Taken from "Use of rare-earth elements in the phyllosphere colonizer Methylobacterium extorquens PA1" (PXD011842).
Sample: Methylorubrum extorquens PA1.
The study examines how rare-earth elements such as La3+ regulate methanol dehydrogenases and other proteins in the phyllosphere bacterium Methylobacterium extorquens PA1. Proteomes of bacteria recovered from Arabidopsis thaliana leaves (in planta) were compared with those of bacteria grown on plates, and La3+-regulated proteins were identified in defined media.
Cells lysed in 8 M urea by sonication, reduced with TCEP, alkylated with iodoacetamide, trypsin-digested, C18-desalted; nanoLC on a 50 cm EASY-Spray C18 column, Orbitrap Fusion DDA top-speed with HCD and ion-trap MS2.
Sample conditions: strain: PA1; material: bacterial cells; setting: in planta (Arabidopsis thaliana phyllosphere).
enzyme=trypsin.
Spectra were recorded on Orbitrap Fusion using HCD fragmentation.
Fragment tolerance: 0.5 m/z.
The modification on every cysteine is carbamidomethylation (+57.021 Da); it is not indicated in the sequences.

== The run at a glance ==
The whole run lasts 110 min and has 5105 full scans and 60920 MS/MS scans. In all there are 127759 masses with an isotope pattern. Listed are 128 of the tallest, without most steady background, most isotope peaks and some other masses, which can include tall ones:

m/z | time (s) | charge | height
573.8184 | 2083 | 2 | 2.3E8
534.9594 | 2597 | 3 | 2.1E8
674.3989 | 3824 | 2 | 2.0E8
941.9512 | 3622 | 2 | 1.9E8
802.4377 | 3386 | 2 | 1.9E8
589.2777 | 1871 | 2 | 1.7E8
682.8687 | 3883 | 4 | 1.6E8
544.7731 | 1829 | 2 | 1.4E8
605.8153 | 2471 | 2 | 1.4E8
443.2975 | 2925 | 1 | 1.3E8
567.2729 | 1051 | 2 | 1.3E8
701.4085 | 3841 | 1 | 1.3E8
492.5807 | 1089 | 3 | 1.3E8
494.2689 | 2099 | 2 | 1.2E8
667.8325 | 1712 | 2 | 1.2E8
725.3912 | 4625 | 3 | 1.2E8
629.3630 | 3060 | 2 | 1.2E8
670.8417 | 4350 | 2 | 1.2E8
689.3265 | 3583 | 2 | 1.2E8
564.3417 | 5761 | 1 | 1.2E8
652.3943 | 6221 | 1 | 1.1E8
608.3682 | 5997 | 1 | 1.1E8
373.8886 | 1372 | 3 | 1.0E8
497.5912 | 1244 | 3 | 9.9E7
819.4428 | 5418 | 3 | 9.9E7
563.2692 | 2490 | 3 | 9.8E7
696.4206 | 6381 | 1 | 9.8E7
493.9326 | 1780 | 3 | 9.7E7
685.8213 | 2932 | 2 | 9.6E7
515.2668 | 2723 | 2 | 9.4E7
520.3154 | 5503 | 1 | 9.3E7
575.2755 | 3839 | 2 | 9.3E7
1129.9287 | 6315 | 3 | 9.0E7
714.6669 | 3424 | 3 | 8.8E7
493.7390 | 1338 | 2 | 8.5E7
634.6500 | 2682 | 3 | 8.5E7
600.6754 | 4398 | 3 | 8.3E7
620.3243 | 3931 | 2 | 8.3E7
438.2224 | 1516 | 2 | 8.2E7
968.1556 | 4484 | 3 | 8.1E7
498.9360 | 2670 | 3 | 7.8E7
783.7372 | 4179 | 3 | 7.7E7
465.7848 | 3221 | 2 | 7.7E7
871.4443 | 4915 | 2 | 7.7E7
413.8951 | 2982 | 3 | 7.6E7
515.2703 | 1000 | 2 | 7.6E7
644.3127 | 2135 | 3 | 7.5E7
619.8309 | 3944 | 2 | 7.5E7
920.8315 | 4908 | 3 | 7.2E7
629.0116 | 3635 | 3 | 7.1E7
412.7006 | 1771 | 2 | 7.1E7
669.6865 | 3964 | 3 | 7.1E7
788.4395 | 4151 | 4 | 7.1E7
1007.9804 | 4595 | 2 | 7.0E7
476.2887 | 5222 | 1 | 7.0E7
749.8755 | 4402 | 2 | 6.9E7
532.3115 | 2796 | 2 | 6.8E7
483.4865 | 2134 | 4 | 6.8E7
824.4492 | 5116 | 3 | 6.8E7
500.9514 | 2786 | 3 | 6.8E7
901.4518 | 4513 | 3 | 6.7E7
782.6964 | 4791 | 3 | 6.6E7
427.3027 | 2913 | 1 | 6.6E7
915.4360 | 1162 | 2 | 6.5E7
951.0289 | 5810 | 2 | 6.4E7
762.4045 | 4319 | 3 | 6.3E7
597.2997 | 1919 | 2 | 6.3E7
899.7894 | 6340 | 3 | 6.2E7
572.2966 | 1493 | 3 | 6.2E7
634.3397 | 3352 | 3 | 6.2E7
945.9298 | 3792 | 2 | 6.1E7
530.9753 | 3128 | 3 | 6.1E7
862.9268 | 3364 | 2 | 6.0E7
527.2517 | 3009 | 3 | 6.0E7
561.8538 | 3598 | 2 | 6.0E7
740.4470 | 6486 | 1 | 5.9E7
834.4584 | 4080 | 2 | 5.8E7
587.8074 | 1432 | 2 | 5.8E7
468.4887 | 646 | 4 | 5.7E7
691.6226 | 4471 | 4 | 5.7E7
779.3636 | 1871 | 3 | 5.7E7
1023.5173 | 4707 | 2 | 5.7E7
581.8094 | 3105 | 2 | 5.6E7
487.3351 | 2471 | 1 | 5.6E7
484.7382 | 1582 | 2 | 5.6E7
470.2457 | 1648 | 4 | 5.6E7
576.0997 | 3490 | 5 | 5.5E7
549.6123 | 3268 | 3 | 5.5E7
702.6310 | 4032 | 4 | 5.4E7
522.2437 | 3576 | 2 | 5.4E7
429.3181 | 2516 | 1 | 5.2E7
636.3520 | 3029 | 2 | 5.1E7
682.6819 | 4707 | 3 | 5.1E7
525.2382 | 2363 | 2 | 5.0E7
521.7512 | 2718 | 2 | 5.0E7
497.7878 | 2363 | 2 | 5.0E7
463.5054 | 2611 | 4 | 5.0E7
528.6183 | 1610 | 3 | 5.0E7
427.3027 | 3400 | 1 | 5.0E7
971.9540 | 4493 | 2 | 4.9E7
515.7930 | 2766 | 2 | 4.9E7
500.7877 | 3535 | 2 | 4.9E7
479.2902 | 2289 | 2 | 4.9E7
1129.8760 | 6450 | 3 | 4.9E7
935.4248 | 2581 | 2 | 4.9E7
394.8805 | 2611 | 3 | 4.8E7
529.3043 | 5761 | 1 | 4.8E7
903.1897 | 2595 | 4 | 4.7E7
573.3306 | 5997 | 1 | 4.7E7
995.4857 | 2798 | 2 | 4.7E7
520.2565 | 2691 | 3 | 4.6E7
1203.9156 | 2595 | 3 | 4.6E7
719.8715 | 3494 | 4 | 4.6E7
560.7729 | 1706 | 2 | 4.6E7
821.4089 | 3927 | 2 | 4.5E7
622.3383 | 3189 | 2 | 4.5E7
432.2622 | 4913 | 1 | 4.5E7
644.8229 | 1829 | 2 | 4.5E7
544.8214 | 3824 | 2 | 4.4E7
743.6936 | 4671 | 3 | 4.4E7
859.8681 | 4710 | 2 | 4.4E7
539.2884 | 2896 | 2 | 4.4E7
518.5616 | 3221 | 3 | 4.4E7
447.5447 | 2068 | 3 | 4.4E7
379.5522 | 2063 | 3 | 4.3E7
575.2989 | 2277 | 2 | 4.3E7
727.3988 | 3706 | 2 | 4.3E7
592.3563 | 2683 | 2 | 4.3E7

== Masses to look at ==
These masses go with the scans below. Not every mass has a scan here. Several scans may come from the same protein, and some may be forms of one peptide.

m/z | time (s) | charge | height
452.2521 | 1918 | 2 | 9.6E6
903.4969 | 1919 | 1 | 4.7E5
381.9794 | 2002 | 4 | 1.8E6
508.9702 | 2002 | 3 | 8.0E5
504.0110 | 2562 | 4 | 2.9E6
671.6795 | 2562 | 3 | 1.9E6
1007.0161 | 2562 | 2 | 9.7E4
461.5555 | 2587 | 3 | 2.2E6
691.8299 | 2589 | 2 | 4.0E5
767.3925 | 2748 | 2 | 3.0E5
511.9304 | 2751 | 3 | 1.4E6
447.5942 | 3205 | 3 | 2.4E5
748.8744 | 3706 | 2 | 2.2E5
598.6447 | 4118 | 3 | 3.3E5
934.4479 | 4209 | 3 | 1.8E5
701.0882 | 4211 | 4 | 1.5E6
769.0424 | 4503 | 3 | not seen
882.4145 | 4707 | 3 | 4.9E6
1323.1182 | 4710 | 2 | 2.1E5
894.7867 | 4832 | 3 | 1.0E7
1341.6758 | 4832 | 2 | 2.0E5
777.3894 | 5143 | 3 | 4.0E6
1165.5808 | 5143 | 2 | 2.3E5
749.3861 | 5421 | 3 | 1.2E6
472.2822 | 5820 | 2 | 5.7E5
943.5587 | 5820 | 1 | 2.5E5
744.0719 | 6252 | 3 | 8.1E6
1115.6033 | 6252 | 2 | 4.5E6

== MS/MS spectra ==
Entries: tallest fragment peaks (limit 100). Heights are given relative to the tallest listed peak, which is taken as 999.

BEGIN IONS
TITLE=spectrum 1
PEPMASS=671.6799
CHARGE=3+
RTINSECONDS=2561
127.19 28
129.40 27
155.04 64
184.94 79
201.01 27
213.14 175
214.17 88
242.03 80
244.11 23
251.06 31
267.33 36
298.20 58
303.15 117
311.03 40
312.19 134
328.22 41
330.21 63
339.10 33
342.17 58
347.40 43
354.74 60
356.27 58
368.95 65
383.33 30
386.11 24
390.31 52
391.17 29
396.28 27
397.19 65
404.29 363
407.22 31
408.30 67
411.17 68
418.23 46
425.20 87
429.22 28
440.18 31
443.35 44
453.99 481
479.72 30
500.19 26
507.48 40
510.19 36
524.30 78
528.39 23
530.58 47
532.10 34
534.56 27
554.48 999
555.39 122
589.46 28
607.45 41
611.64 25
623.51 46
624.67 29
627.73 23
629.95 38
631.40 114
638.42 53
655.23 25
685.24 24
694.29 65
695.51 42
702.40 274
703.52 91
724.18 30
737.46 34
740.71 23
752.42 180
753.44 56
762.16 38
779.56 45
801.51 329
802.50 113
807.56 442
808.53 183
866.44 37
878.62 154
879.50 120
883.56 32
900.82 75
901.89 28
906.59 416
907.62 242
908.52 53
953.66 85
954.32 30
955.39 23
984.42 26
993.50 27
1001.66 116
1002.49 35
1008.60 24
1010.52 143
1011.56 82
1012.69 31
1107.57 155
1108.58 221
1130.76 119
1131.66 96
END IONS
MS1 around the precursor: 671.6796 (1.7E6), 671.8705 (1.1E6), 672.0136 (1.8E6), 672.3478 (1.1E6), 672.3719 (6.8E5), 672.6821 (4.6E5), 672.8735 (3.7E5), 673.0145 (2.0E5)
Peak annotations: 752.42 is y6, 866.44 is y7 +N, 953.66 is y8 +S, 1010.52 is y9 +G, 1107.57 is y10 +P, 554.48 is y10^2, 312.19 is b5^2, 807.56 is b7 +LA, 404.29 is b7^2, 906.59 is b8 +V, 631.40 is b12^2, 878.62 is a8, 453.99 is b8^2 or b13^3, 753.44 is y6 isotope, 808.53 is b7 isotope, 907.62 is b8 isotope, 1011.56 is y9 isotope
Ranked matches:
1) LHRSELAVPGSNPTFMEK, probability 99%
Protein: CoA ester lyase (mclA, P71503, Methylorubrum extorquens)

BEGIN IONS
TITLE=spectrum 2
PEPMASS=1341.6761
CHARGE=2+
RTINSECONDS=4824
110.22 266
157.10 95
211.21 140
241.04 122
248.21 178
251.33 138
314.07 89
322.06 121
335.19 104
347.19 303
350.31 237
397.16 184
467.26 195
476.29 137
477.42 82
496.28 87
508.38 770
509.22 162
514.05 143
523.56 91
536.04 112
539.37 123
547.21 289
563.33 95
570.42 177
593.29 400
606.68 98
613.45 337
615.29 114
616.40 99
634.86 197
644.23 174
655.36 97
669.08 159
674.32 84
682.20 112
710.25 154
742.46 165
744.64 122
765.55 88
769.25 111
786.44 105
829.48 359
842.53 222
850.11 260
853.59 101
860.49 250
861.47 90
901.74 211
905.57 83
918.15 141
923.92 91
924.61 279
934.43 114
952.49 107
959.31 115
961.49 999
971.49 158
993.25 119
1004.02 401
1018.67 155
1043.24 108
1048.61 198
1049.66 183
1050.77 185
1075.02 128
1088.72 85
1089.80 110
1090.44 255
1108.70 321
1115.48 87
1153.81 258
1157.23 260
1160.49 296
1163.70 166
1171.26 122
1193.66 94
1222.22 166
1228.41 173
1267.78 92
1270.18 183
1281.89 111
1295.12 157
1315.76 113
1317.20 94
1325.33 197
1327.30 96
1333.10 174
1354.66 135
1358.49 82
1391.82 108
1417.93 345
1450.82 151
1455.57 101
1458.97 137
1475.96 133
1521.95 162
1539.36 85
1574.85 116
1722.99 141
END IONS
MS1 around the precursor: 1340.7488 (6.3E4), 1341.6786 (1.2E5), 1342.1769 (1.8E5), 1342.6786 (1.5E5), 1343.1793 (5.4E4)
Peak annotations: 248.21 is y2 +TK, 347.19 is y3 +V, 476.29 is y4 +E, 547.21 is y5 +A, 860.49 is y8 +PSE, 961.49 is y9 +T, 1108.70 is y10 +F, 669.08 is y12^2 +EV, 1450.82 is y13 +N, 1521.95 is y14 +A, 508.38 is b4, 1048.61 is b9, 1475.96 is b13, 1574.85 is b14 +V, 1004.02 is b18^2, 842.53 is y8-H2O, 674.32 is b6-H2O, 905.57 is a8, 110.22 is imm(H), 509.22 is b4 isotope, 861.47 is y8 isotope
Ranked matches:
1) WAIHPSQIDLANEVFTPSEAEVTK, probability 99%
Protein: CoA ester lyase (mclA, P71503, Methylorubrum extorquens)

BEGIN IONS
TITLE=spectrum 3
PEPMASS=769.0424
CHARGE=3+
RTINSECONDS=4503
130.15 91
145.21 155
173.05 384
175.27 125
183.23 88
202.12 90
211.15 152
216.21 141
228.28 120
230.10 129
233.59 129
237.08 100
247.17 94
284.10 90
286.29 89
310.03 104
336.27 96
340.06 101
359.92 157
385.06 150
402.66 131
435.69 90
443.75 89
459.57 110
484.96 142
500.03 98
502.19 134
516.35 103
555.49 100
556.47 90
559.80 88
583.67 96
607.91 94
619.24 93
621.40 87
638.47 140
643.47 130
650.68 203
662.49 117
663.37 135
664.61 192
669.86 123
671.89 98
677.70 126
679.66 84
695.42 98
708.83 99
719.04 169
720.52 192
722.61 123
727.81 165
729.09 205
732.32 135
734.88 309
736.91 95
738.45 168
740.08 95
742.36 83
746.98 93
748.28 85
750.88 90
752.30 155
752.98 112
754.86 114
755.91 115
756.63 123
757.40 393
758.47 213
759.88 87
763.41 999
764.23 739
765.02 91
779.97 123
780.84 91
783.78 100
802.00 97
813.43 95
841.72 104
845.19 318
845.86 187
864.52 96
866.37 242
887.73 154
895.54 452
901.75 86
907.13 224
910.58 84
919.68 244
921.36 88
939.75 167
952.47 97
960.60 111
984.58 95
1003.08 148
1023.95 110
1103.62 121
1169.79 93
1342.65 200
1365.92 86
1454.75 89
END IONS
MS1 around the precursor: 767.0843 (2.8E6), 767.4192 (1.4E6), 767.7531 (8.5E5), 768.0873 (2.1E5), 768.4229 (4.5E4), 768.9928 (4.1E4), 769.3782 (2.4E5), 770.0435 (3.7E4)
Peak annotations: 175.27 is y1 +R, 1454.75 is y13, 727.81 is y13^2, 845.19 is y15^2 +YA, 173.05 is b2 +TA, 722.61 is b14^2, 284.10 is b3-H2O, 516.35 is y4 or b5, 895.54 is y16^2 or b17^2
Ranked matches:
1) TAETITYAIGDIHGCADLLDR, probability 99%
Protein: Metallophosphoesterase (TK0001_3524, A0A2N9AS34, Methylorubrum extorquens)

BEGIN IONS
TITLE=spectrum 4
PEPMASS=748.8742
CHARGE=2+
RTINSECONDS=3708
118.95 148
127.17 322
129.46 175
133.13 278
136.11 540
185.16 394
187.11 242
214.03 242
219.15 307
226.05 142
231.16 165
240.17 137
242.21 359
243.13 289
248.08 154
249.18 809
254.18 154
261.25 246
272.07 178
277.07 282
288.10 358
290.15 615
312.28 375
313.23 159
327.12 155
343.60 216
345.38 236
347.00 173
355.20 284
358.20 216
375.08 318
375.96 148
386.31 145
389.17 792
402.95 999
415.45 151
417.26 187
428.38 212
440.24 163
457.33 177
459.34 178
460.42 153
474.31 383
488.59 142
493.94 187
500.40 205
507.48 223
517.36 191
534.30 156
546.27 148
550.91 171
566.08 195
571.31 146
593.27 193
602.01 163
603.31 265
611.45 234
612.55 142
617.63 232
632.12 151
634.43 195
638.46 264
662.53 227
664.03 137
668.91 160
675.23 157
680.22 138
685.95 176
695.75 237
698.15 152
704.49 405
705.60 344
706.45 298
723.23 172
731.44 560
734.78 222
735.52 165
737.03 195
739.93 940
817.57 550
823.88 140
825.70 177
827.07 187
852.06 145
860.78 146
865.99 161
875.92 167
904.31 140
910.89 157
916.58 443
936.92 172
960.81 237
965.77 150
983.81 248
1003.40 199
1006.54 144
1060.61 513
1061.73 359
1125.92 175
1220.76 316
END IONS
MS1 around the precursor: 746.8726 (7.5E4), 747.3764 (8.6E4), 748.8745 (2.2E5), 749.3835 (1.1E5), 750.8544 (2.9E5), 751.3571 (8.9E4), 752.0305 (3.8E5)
Peak annotations: 288.10 is y2 +IR, 474.31 is y4 +AD, 603.31 is y5 +E, 704.49 is y6 +T, 817.57 is y7 +L, 916.58 is y8 +V, 1003.40 is y9 +S, 1060.61 is y10 +G, 1220.76 is y11 +C, 277.07 is b2 +YL, 680.22 is b6, 457.33 is y4-NH3, 249.18 is a2, 739.93 is parent-H2O^2, 1061.73 is y10 isotope
Ranked matches:
1) YLCGSVLTEADIR, probability 99%
Protein: Glutathione S-transferase family protein (KEC54_12705, A0AAX3WPB7, Methylorubrum extorquens)

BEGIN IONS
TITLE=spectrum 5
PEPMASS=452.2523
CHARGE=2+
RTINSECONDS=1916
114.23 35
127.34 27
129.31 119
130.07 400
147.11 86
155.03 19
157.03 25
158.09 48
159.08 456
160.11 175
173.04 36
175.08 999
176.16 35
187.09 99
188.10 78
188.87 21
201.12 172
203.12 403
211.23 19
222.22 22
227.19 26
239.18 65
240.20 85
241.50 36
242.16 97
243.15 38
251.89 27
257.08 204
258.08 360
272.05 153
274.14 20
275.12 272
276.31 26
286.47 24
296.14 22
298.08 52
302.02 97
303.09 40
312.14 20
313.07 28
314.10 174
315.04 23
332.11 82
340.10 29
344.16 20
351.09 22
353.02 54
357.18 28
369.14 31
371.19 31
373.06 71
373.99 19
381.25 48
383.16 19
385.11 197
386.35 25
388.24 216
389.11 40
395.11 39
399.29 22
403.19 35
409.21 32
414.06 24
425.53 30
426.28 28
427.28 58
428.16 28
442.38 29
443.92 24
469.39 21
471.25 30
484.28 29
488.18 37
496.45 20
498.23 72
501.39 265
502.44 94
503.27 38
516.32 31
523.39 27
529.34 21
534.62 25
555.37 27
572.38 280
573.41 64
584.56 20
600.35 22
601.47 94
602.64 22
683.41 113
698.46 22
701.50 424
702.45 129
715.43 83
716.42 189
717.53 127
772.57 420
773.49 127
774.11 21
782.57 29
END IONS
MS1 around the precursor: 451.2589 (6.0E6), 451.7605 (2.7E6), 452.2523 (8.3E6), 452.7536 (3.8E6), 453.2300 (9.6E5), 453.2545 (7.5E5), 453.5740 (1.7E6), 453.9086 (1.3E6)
Peak annotations: 147.11 is y1 +K, 275.12 is y2 +Q, 388.24 is y3 +I, 501.39 is y4 +L, 572.38 is y5 +A, 701.50 is y6 +E, 772.57 is y7 +A, 203.12 is b2 +MA, 332.11 is b3 +E, 403.19 is b4 +A, 516.32 is b5 +L, 130.07 is y1-NH3, 257.08 is y2-H2O, 683.41 is y6-H2O, 314.10 is b3-H2O, 385.11 is b4-H2O, 498.23 is b5-H2O, 175.08 is a2, 389.11 is y3 isotope, 502.44 is y4 isotope, 573.41 is y5 isotope, 702.45 is y6 isotope, 773.49 is y7 isotope
Ranked matches:
1) MAEALIQK, probability 99%
Protein: CoA ester lyase (mclA, P71503, Methylorubrum extorquens)

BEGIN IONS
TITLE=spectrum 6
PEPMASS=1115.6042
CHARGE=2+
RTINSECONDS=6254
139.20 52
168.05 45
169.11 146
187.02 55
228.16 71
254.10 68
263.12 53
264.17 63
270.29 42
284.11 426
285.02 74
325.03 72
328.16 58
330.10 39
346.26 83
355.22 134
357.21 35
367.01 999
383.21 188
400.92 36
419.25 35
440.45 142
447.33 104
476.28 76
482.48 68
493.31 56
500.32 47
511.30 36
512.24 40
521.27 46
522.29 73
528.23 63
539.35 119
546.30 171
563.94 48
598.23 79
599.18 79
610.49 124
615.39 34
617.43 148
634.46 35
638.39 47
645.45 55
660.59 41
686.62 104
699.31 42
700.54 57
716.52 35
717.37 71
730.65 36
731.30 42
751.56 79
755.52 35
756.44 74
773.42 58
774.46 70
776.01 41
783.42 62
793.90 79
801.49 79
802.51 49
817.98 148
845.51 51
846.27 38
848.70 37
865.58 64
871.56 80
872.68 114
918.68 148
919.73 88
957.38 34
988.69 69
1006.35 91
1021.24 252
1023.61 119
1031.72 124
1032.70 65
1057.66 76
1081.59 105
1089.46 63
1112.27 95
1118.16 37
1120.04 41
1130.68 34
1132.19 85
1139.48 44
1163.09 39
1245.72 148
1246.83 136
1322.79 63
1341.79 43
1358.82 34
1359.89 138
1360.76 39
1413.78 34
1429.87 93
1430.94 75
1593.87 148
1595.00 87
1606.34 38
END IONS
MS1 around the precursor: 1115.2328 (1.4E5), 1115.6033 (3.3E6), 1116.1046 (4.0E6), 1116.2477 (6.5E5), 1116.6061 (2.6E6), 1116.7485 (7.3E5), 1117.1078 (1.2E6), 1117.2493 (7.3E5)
Peak annotations: 346.26 is y3 +QAK, 716.52 is y6 +QIE, 918.68 is y8 +TT, 1031.72 is y9 +L, 1130.68 is y10 +V, 1245.72 is y11 +D, 1358.82 is y12 +I, 1429.87 is y13 +A, 539.35 is b6, 638.39 is b7 +V, 801.49 is b8 +Y, 872.68 is b9 +A, 1413.78 is b14, 1341.79 is y12-NH3, 139.20 is b2-H2O, 783.42 is b8-H2O, 511.30 is a6, 610.49 is a7, 773.42 is a8, 802.51 is b8 isotope, 919.73 is y8 isotope, 1032.70 is y9 isotope, 1246.83 is y11 isotope, 1430.94 is y13 isotope
Ranked matches:
1) VGVPADVYAIDVLTTQIEQAK, probability 90%
Protein: CoA ester lyase (mclA, P71503, Methylorubrum extorquens)

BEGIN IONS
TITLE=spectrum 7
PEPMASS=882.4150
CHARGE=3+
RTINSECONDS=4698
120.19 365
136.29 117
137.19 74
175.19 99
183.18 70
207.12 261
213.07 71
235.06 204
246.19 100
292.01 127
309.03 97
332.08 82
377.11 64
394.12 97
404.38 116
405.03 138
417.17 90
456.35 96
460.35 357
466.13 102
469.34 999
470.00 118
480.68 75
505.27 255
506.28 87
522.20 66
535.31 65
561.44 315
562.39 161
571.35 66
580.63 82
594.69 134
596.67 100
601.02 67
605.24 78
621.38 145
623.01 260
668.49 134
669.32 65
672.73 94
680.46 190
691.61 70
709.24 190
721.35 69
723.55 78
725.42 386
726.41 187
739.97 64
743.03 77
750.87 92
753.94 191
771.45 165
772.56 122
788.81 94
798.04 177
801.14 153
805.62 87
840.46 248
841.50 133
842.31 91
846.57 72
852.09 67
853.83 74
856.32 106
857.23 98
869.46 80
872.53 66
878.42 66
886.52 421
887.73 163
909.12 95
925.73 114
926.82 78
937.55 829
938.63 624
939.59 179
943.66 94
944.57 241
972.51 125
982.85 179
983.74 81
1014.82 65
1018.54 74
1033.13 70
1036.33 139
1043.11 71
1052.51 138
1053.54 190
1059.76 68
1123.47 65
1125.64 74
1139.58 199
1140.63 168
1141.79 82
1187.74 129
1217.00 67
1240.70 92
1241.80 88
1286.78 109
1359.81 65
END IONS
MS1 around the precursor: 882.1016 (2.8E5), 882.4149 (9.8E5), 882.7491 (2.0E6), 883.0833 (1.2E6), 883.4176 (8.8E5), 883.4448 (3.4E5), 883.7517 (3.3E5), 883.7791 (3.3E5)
Peak annotations: 175.19 is y1 +R, 246.19 is y2 +A, 404.38 is y4 +SA, 505.27 is y5 +T, 668.49 is y6 +Y, 725.42 is y7 +G, 840.46 is y8 +D, 937.55 is y9 +P, 469.34 is y9^2, 1052.51 is y10 +D, 1139.58 is y11 +S, 1286.78 is y12 +F, 852.09 is y16^2, 1043.11 is y20^2, 235.06 is b2 +AY, 292.01 is b3 +G, 561.44 is b5 +LR, 771.45 is b7 +PI, 886.52 is b8 +D, 943.66 is b9 +G, 1187.74 is b11 +PF, 594.69 is b11^2, 623.01 is b12^2 +G, 1359.81 is b13 +D, 680.46 is b13^2, 753.94 is b14^2 +F, 869.46 is b8-NH3, 207.12 is a2, 120.19 is imm(F), 136.29 is imm(Y), 506.28 is y5 isotope, 669.32 is y6 isotope, 726.41 is y7 isotope, 841.50 is y8 isotope, 938.63 is y9 isotope, 1140.63 is y11 isotope
Ranked matches:
1) AYGLRPIDGPFGDFSDPDGYTSAAR, probability 99%
Protein: CoA ester lyase (mclA, P71503, Methylorubrum extorquens)

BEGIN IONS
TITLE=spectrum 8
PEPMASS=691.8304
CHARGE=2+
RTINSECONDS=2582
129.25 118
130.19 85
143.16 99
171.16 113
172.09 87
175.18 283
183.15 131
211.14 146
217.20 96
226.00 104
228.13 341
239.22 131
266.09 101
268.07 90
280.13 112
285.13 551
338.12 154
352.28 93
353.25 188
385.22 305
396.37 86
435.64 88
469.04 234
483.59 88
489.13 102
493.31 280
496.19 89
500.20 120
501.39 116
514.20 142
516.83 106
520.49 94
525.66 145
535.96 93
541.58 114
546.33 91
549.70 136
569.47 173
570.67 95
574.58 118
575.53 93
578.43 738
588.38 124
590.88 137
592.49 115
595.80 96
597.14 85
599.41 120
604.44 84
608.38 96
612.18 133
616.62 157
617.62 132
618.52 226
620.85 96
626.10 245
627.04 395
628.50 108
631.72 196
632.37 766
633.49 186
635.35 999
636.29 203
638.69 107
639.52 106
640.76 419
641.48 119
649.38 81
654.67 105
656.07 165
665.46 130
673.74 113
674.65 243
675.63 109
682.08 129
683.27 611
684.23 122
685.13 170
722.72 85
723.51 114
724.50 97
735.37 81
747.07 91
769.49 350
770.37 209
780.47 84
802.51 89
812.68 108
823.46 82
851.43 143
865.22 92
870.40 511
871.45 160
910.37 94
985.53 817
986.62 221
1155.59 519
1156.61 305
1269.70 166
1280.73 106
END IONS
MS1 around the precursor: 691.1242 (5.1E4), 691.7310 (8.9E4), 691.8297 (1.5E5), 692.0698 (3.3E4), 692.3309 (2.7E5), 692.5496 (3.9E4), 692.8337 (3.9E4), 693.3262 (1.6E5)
Peak annotations: 175.18 is y1 +R, 338.12 is y2 +Y, 632.37 is y4 +YM, 769.49 is y5 +H, 385.22 is y5^2, 870.40 is y6 +T, 985.53 is y7 +D, 493.31 is y7^2, 1155.59 is y9 +GL, 578.43 is y9^2, 1269.70 is y10 +N, 635.35 is y10^2, 228.13 is b2 +IN, 285.13 is b3 +G, 211.14 is b2-NH3, 268.07 is b3-NH3, 683.27 is parent-H2O^2, 633.49 is y4 isotope, 770.37 is y5 isotope, 871.45 is y6 isotope, 986.62 is y7 isotope, 1156.61 is y9 isotope
Ranked matches:
1) INGLDTHYMYR, probability 99%
Protein: CoA ester lyase (mclA, P71503, Methylorubrum extorquens)

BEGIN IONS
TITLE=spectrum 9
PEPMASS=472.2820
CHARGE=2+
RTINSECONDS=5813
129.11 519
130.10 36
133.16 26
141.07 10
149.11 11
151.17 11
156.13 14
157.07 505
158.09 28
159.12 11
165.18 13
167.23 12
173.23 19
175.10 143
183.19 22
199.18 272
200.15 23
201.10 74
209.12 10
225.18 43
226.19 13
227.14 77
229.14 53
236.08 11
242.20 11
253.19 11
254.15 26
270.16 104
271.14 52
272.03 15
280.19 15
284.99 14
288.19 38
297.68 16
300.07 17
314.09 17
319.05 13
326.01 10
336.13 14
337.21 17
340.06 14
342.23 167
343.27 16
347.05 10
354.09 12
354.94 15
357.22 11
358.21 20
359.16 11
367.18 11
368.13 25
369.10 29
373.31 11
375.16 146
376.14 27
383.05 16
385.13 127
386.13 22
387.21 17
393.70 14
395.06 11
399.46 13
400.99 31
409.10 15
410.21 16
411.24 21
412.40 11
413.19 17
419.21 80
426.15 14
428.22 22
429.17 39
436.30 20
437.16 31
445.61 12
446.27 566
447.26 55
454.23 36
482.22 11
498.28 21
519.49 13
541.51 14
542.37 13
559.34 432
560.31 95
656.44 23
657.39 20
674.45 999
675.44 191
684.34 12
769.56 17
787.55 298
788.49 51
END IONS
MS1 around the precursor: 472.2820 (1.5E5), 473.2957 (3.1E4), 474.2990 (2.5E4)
Peak annotations: 175.10 is y1 +R, 288.19 is y2 +I, 375.16 is y3 +S, 446.27 is y4 +A, 559.34 is y5 +I, 674.45 is y6 +D, 787.55 is y7 +I, 157.07 is b1 +(+43.01)-L, 270.16 is b2 +I, 385.13 is b3 +D, 498.28 is b4 +I, 358.21 is y3-NH3, 428.22 is y4-H2O, 429.17 is y4-NH3, 129.11 is a1, 376.14 is y3 isotope, 386.13 is b3 isotope, 447.26 is y4 isotope, 560.31 is y5 isotope, 675.44 is y6 isotope, 788.49 is y7 isotope
Ranked matches:
1) (+43.01)-LIDIASIR, probability 85%
Protein: CoA ester lyase (mclA, P71503, Methylorubrum extorquens)

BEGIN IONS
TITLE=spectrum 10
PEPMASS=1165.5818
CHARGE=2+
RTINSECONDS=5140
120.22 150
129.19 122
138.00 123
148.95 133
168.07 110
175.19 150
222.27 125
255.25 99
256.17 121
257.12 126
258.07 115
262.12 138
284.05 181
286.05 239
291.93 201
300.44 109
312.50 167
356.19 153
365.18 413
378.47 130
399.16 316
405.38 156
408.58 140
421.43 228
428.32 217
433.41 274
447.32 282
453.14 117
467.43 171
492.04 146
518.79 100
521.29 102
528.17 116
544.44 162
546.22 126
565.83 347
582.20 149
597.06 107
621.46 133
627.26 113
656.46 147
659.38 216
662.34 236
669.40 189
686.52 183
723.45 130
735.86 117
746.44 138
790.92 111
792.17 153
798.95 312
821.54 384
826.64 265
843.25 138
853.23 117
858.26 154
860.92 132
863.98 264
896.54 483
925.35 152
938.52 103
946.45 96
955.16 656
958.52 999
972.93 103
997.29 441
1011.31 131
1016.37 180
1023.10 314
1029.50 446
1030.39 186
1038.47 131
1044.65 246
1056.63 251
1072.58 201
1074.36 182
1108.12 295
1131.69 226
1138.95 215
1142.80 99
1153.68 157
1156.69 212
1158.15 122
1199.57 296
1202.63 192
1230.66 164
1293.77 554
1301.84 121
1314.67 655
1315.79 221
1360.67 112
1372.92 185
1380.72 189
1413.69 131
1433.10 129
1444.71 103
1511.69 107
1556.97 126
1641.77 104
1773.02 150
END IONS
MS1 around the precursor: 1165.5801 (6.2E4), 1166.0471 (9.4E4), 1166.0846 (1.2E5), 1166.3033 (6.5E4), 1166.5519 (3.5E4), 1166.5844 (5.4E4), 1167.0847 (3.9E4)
Peak annotations: 175.19 is y1 +R, 958.52 is y8, 1029.50 is y9 +A, 1199.57 is y11 +AV, 1314.67 is y12 +D, 1023.10 is y18^2, 1072.58 is y19^2 +V, 286.05 is b3 +ADV, 399.16 is b4 +I, 546.22 is b5 +F, 659.38 is b6 +L, 1016.37 is b9 +DLE, 1131.69 is b10 +D, 1202.63 is b11 +A, 1301.84 is b12 +V, 356.19 is y3-H2O, 528.17 is b5-H2O, 746.44 is y6 or a7, 1156.69 is parent-H2O^2, 120.22 is imm(F), 1030.39 is y9 isotope, 1315.79 is y12 isotope
Ranked matches:
1) ADVIFLDLEDAVAPDDKEQAR, probability 99%
Protein: CoA ester lyase (mclA, P71503, Methylorubrum extorquens)

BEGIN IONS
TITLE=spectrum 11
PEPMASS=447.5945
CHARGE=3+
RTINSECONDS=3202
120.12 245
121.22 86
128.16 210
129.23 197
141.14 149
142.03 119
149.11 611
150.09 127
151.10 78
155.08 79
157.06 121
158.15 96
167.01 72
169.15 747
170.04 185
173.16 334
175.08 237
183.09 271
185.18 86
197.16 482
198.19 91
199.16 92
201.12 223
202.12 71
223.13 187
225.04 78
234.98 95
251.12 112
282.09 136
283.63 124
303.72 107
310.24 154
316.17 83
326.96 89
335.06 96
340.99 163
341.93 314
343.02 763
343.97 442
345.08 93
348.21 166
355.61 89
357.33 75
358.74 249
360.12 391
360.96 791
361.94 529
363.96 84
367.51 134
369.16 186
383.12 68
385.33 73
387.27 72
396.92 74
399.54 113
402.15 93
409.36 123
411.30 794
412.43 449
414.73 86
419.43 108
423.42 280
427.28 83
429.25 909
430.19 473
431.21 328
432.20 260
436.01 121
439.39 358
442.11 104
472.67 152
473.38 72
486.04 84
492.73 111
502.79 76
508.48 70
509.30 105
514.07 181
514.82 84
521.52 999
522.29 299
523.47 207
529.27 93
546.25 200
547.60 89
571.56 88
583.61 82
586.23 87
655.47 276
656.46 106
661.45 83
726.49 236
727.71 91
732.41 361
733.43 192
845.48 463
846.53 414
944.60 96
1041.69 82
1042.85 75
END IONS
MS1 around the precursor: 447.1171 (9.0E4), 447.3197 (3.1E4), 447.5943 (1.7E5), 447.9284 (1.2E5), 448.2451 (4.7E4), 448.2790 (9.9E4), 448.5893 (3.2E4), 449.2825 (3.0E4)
Peak annotations: 175.08 is y1 +R, 546.25 is y4 +DKQ, 732.41 is y5 +W, 845.48 is y6 +L, 423.42 is y6^2, 944.60 is y7 +V, 1041.69 is y8 +P, 521.52 is y8^2, 201.12 is b2 +VT, 529.27 is y4-NH3, 183.09 is b2-H2O, 173.16 is a2, 733.43 is y5 isotope
Ranked matches:
1) VTVPVLWDKQR, probability 99%
Protein: Glutathione S-transferase family protein (KEC54_12705, A0AAX3WPB7, Methylorubrum extorquens)

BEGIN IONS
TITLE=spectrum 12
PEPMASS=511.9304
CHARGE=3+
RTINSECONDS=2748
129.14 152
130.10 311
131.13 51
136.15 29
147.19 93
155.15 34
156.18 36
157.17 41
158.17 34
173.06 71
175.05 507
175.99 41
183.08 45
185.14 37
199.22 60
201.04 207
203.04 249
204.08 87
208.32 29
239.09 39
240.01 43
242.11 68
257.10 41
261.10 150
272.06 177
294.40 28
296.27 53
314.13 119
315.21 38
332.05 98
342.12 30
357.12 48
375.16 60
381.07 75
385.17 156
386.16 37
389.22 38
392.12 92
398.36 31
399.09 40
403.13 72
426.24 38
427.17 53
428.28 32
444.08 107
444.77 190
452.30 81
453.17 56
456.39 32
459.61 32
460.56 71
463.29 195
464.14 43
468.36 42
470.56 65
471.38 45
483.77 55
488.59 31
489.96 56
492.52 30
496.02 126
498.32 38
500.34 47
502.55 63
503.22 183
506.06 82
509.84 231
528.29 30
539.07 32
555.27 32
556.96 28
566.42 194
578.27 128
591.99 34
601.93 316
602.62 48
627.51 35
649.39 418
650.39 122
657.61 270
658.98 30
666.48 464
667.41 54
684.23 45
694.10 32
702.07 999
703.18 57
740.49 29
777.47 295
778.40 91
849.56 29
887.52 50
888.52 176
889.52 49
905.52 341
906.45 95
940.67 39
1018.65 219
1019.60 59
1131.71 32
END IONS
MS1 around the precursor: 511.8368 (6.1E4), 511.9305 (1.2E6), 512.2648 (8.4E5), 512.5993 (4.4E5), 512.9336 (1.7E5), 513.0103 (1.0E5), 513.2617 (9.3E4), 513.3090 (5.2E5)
Against scan 5, this peptide measures about 630.28 Da heavier. The peaks in common include scan 5's b2, b3, b4 and y1. Moved by the same mass: that scan's y2 to 905.52 (y9 here), y3 to 1018.65 (y10 here), y4 to 1131.71 (y11 here).
Peak annotations: 147.19 is y1 +K, 261.10 is y3 +GG, 392.12 is y4 +M, 463.29 is y5 +A, 578.27 is y6 +D, 649.39 is y7 +A, 777.47 is y8 +K, 389.22 is y8^2, 905.52 is y9 +Q, 1018.65 is y10 +I, 509.84 is y10^2, 1131.71 is y11 +L, 566.42 is y11^2, 601.93 is y12^2 +A, 666.48 is y13^2 +E, 702.07 is y14^2 +A, 203.04 is b2 +MA, 332.05 is b3 +E, 403.13 is b4 +A, 129.14 is y1-H2O, 130.10 is y1-NH3, 888.52 is y9-NH3, 185.14 is b2-H2O, 314.13 is b3-H2O, 385.17 is b4-H2O, 498.32 is b5-H2O, 175.05 is a2, 657.61 is y13-H2O^2 or b13-NH3^2, 506.06 is parent-H2O^3, 386.16 is b4-H2O isotope, 464.14 is y5 isotope, 650.39 is y7 isotope, 778.40 is y8 isotope, 889.52 is y9-NH3 isotope, 906.45 is y9 isotope, 1019.60 is y10 isotope
Ranked matches:
1) MAEALIQKADAMGGK, probability 99%
Protein: CoA ester lyase (mclA, P71503, Methylorubrum extorquens)

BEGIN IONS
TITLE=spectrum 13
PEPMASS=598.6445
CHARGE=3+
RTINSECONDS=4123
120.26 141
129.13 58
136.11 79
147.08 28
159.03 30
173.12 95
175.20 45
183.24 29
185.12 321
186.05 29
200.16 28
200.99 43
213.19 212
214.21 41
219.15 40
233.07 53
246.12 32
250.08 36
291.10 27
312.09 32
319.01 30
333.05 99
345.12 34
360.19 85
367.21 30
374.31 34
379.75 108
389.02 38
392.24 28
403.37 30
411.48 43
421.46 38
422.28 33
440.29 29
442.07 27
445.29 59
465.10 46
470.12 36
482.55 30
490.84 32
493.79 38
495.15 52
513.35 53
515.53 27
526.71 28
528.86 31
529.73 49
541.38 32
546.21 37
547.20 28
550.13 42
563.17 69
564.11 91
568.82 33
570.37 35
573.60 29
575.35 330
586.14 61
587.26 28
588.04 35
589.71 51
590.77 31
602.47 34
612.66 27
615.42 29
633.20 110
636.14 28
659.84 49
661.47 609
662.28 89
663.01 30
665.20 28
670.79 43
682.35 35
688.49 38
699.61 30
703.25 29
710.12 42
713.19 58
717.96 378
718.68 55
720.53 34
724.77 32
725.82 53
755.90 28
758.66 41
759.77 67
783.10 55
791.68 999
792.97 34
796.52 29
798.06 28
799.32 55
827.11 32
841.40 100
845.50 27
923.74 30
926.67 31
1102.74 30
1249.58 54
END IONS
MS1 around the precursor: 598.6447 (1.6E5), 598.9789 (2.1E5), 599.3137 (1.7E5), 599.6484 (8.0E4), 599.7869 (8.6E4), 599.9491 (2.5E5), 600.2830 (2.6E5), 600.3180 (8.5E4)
Peak annotations: 175.20 is y1 +R, 246.12 is y2 +A, 333.05 is y3 +S, 379.75 is y7^2, 575.35 is y10^2 +YID, 633.20 is y11^2 +D, 661.47 is y12^2 +G, 717.96 is y13^2 +L, 791.68 is y14^2 +F, 841.40 is y15^2 +V, 213.19 is b2 +LV, 360.19 is b3 +F, 1249.58 is b11, 185.12 is a2, 120.26 is imm(F), 136.11 is imm(Y)
Ranked matches:
1) LVFLGDYIDRGPDSAR, probability 99%
Protein: Metallophosphoesterase (TK0001_3524, A0A2N9AS34, Methylorubrum extorquens)

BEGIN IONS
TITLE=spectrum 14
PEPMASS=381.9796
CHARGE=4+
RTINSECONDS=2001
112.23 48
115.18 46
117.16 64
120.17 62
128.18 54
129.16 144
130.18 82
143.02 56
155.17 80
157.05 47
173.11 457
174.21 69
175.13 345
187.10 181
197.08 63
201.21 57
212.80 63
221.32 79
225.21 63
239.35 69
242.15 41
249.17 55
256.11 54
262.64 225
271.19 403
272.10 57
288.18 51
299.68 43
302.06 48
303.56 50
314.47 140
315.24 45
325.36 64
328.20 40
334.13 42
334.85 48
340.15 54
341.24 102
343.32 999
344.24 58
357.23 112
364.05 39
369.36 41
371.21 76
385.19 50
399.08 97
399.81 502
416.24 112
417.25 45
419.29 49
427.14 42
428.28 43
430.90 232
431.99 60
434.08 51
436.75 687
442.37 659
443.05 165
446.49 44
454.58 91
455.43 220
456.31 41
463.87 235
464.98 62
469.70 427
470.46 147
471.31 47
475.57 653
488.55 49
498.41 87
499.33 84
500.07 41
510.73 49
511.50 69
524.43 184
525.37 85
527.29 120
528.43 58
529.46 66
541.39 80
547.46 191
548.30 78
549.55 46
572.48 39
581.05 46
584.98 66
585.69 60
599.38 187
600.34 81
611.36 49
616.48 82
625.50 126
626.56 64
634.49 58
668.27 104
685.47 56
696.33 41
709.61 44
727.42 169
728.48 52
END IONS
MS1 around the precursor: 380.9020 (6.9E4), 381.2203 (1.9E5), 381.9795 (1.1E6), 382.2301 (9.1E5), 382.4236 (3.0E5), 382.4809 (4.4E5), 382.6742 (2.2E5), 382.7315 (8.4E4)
Peak annotations: 175.13 is y1 +R, 541.39 is y4 +PIR, 271.19 is y4^2, 685.47 is y6 +GS, 343.32 is y6^2, 399.81 is y7^2 +I, 463.87 is y8^2 +Q, 475.57 is y12^3, 201.21 is b2 +TV, 357.23 is b3 +R, 599.38 is b5 +IE, 727.42 is b6 +Q, 524.43 is y4-NH3, 173.11 is a2, 442.37 is y11^3 or a4, 525.37 is y4-NH3 isotope, 600.34 is b5 isotope, 728.48 is b6 isotope
Ranked matches:
1) TVRIEQIGSPIRR, probability 99%
Protein: Large ribosomal subunit protein uL30 (rpmD, A9W4S2, Methylorubrum extorquens)

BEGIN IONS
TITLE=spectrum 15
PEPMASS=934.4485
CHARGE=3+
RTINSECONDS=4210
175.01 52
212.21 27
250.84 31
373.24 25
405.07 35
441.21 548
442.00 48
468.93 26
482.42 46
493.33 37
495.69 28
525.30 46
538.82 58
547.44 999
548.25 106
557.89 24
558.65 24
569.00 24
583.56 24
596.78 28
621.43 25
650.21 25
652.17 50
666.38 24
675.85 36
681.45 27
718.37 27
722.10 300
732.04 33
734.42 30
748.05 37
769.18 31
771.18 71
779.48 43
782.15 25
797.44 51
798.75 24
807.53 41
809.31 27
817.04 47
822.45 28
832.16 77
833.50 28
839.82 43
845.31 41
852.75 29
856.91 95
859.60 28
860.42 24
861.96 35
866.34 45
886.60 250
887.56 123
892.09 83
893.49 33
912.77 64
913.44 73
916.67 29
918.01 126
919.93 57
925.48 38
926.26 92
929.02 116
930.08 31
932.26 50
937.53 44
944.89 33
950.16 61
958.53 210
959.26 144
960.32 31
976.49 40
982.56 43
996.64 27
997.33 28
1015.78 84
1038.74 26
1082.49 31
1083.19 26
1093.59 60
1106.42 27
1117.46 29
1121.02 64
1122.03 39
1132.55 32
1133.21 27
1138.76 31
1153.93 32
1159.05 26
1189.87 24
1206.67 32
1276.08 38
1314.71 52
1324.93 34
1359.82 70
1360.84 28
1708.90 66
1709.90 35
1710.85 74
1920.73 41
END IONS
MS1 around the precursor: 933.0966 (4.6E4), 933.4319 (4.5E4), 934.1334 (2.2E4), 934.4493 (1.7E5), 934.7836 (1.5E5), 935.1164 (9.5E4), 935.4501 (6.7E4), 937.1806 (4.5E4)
Against scan 7, the neutral mass is about 156.10 Da heavier. Shared peaks include that scan's b8 and b13. Shifted by that mass, divided by the ion's charge: scan 7's y8 to 996.64 (y9 here), y9 to 1093.59 (y10 here), y9^2 to 547.44 (y10^2 here).
Peak annotations: 441.21 is y8^2, 996.64 is y9 +D, 1093.59 is y10 +P, 547.44 is y10^2, 722.10 is y13^2 +FSD, 779.48 is y14^2 +D, 958.53 is y18^2, 1015.78 is y19^2 +D, 856.91 is y24^3, 886.60 is b8, 1359.82 is b13, 797.44 is b15^2 +FS, 1708.90 is b16 +D, 807.53 is y7-NH3, 887.56 is b8 isotope, 1360.84 is b13 isotope, 1709.90 is b16 isotope
Ranked matches:
1) AYGLRPIDGPFGDFSDPDGYTSAARR, probability 99%
Protein: CoA ester lyase (mclA, P71503, Methylorubrum extorquens)

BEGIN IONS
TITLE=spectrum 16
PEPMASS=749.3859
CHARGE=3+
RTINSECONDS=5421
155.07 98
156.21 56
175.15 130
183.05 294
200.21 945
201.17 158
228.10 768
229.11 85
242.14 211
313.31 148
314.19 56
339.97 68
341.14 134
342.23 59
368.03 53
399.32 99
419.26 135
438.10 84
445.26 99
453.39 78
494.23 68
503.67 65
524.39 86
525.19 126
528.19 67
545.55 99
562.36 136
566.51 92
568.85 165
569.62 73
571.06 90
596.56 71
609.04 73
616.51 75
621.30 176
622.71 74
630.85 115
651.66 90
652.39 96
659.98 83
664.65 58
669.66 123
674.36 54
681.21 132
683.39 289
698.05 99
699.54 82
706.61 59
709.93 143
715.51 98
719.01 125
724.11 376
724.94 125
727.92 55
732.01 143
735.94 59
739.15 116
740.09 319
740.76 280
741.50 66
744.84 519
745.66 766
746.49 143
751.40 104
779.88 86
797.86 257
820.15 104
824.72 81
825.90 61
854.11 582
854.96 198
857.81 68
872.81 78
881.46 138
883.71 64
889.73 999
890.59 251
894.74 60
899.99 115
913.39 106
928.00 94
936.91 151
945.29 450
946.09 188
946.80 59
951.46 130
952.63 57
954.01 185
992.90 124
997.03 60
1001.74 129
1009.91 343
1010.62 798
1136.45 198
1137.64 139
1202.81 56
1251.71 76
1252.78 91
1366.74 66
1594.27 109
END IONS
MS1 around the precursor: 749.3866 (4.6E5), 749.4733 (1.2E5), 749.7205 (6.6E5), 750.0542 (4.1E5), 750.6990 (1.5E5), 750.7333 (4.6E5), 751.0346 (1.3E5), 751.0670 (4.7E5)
Peak annotations: 175.15 is y1 +R, 419.26 is y3 +MI, 1136.45 is y9, 568.85 is y9^2, 1251.71 is y10 +D, 740.09 is y12^2 +DL, 494.23 is y12^3, 797.86 is y13^2 +N, 854.11 is y14^2 +L, 889.73 is y15^2 +A, 1009.91 is y17^2 +IQ, 228.10 is b2 +NI, 341.14 is b3 +I, 200.21 is a2, 313.31 is a3, 1137.64 is y9 isotope
Ranked matches:
1) NIIQALNDLDWGNKTMMIR, probability 99%
Protein: CoA ester lyase (mclA, P71503, Methylorubrum extorquens)

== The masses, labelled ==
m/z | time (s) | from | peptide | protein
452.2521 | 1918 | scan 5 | MAEALIQK | mclA
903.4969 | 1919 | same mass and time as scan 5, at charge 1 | MAEALIQK | mclA
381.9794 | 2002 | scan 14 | TVRIEQIGSPIRR | rpmD
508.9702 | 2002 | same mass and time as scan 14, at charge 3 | TVRIEQIGSPIRR | rpmD
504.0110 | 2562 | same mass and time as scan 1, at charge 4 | LHRSELAVPGSNPTFMEK | mclA
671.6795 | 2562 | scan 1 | LHRSELAVPGSNPTFMEK | mclA
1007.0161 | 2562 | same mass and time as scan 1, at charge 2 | LHRSELAVPGSNPTFMEK | mclA
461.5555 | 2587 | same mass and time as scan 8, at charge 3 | INGLDTHYMYR | mclA
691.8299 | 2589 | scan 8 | INGLDTHYMYR | mclA
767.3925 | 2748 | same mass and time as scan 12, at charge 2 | MAEALIQKADAMGGK | mclA
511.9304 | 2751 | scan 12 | MAEALIQKADAMGGK | mclA
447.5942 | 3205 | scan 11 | VTVPVLWDKQR | Glutathione S-transferase family protein (A0AAX3WPB7)
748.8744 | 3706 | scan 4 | YLCGSVLTEADIR | Glutathione S-transferase family protein (A0AAX3WPB7)
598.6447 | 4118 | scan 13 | LVFLGDYIDRGPDSAR | Metallophosphoesterase (A0A2N9AS34)
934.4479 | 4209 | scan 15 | AYGLRPIDGPFGDFSDPDGYTSAARR | mclA
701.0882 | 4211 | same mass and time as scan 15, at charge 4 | AYGLRPIDGPFGDFSDPDGYTSAARR | mclA
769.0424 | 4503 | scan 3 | TAETITYAIGDIHGCADLLDR | Metallophosphoesterase (A0A2N9AS34)
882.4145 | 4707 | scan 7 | AYGLRPIDGPFGDFSDPDGYTSAAR | mclA
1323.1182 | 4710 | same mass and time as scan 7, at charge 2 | AYGLRPIDGPFGDFSDPDGYTSAAR | mclA
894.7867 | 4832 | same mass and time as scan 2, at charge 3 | WAIHPSQIDLANEVFTPSEAEVTK | mclA
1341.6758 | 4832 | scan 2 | WAIHPSQIDLANEVFTPSEAEVTK | mclA
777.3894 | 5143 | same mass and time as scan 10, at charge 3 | ADVIFLDLEDAVAPDDKEQAR | mclA
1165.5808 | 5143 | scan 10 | ADVIFLDLEDAVAPDDKEQAR | mclA
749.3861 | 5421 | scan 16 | NIIQALNDLDWGNKTMMIR | mclA
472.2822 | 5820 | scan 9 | (+43.01)-LIDIASIR | mclA
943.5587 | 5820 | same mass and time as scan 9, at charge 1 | (+43.01)-LIDIASIR | mclA
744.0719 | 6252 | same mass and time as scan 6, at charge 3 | VGVPADVYAIDVLTTQIEQAK | mclA
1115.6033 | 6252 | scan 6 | VGVPADVYAIDVLTTQIEQAK | mclA

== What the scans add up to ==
- Scans 1, 2, 5, 6, 7, 8, 9, 10, 12, 15 and 16: 11 peptides of CoA ester lyase (mclA, P71503, Methylorubrum extorquens). These scans cover residues 13-30, 36-56, 58-87, 107-127, 219-244, 254-277 and 302-324 of its 324 residues.
- Scans 3 and 13: 2 peptides of Metallophosphoesterase (TK0001_3524, A0A2N9AS34, Methylorubrum extorquens). These scans cover residues 2-22 and 38-53 of its 224 residues.
- Scans 4 and 11: 2 peptides of Glutathione S-transferase family protein (KEC54_12705, A0AAX3WPB7, Methylorubrum extorquens). These scans cover residues 134-144 and 229-241 of its 329 residues.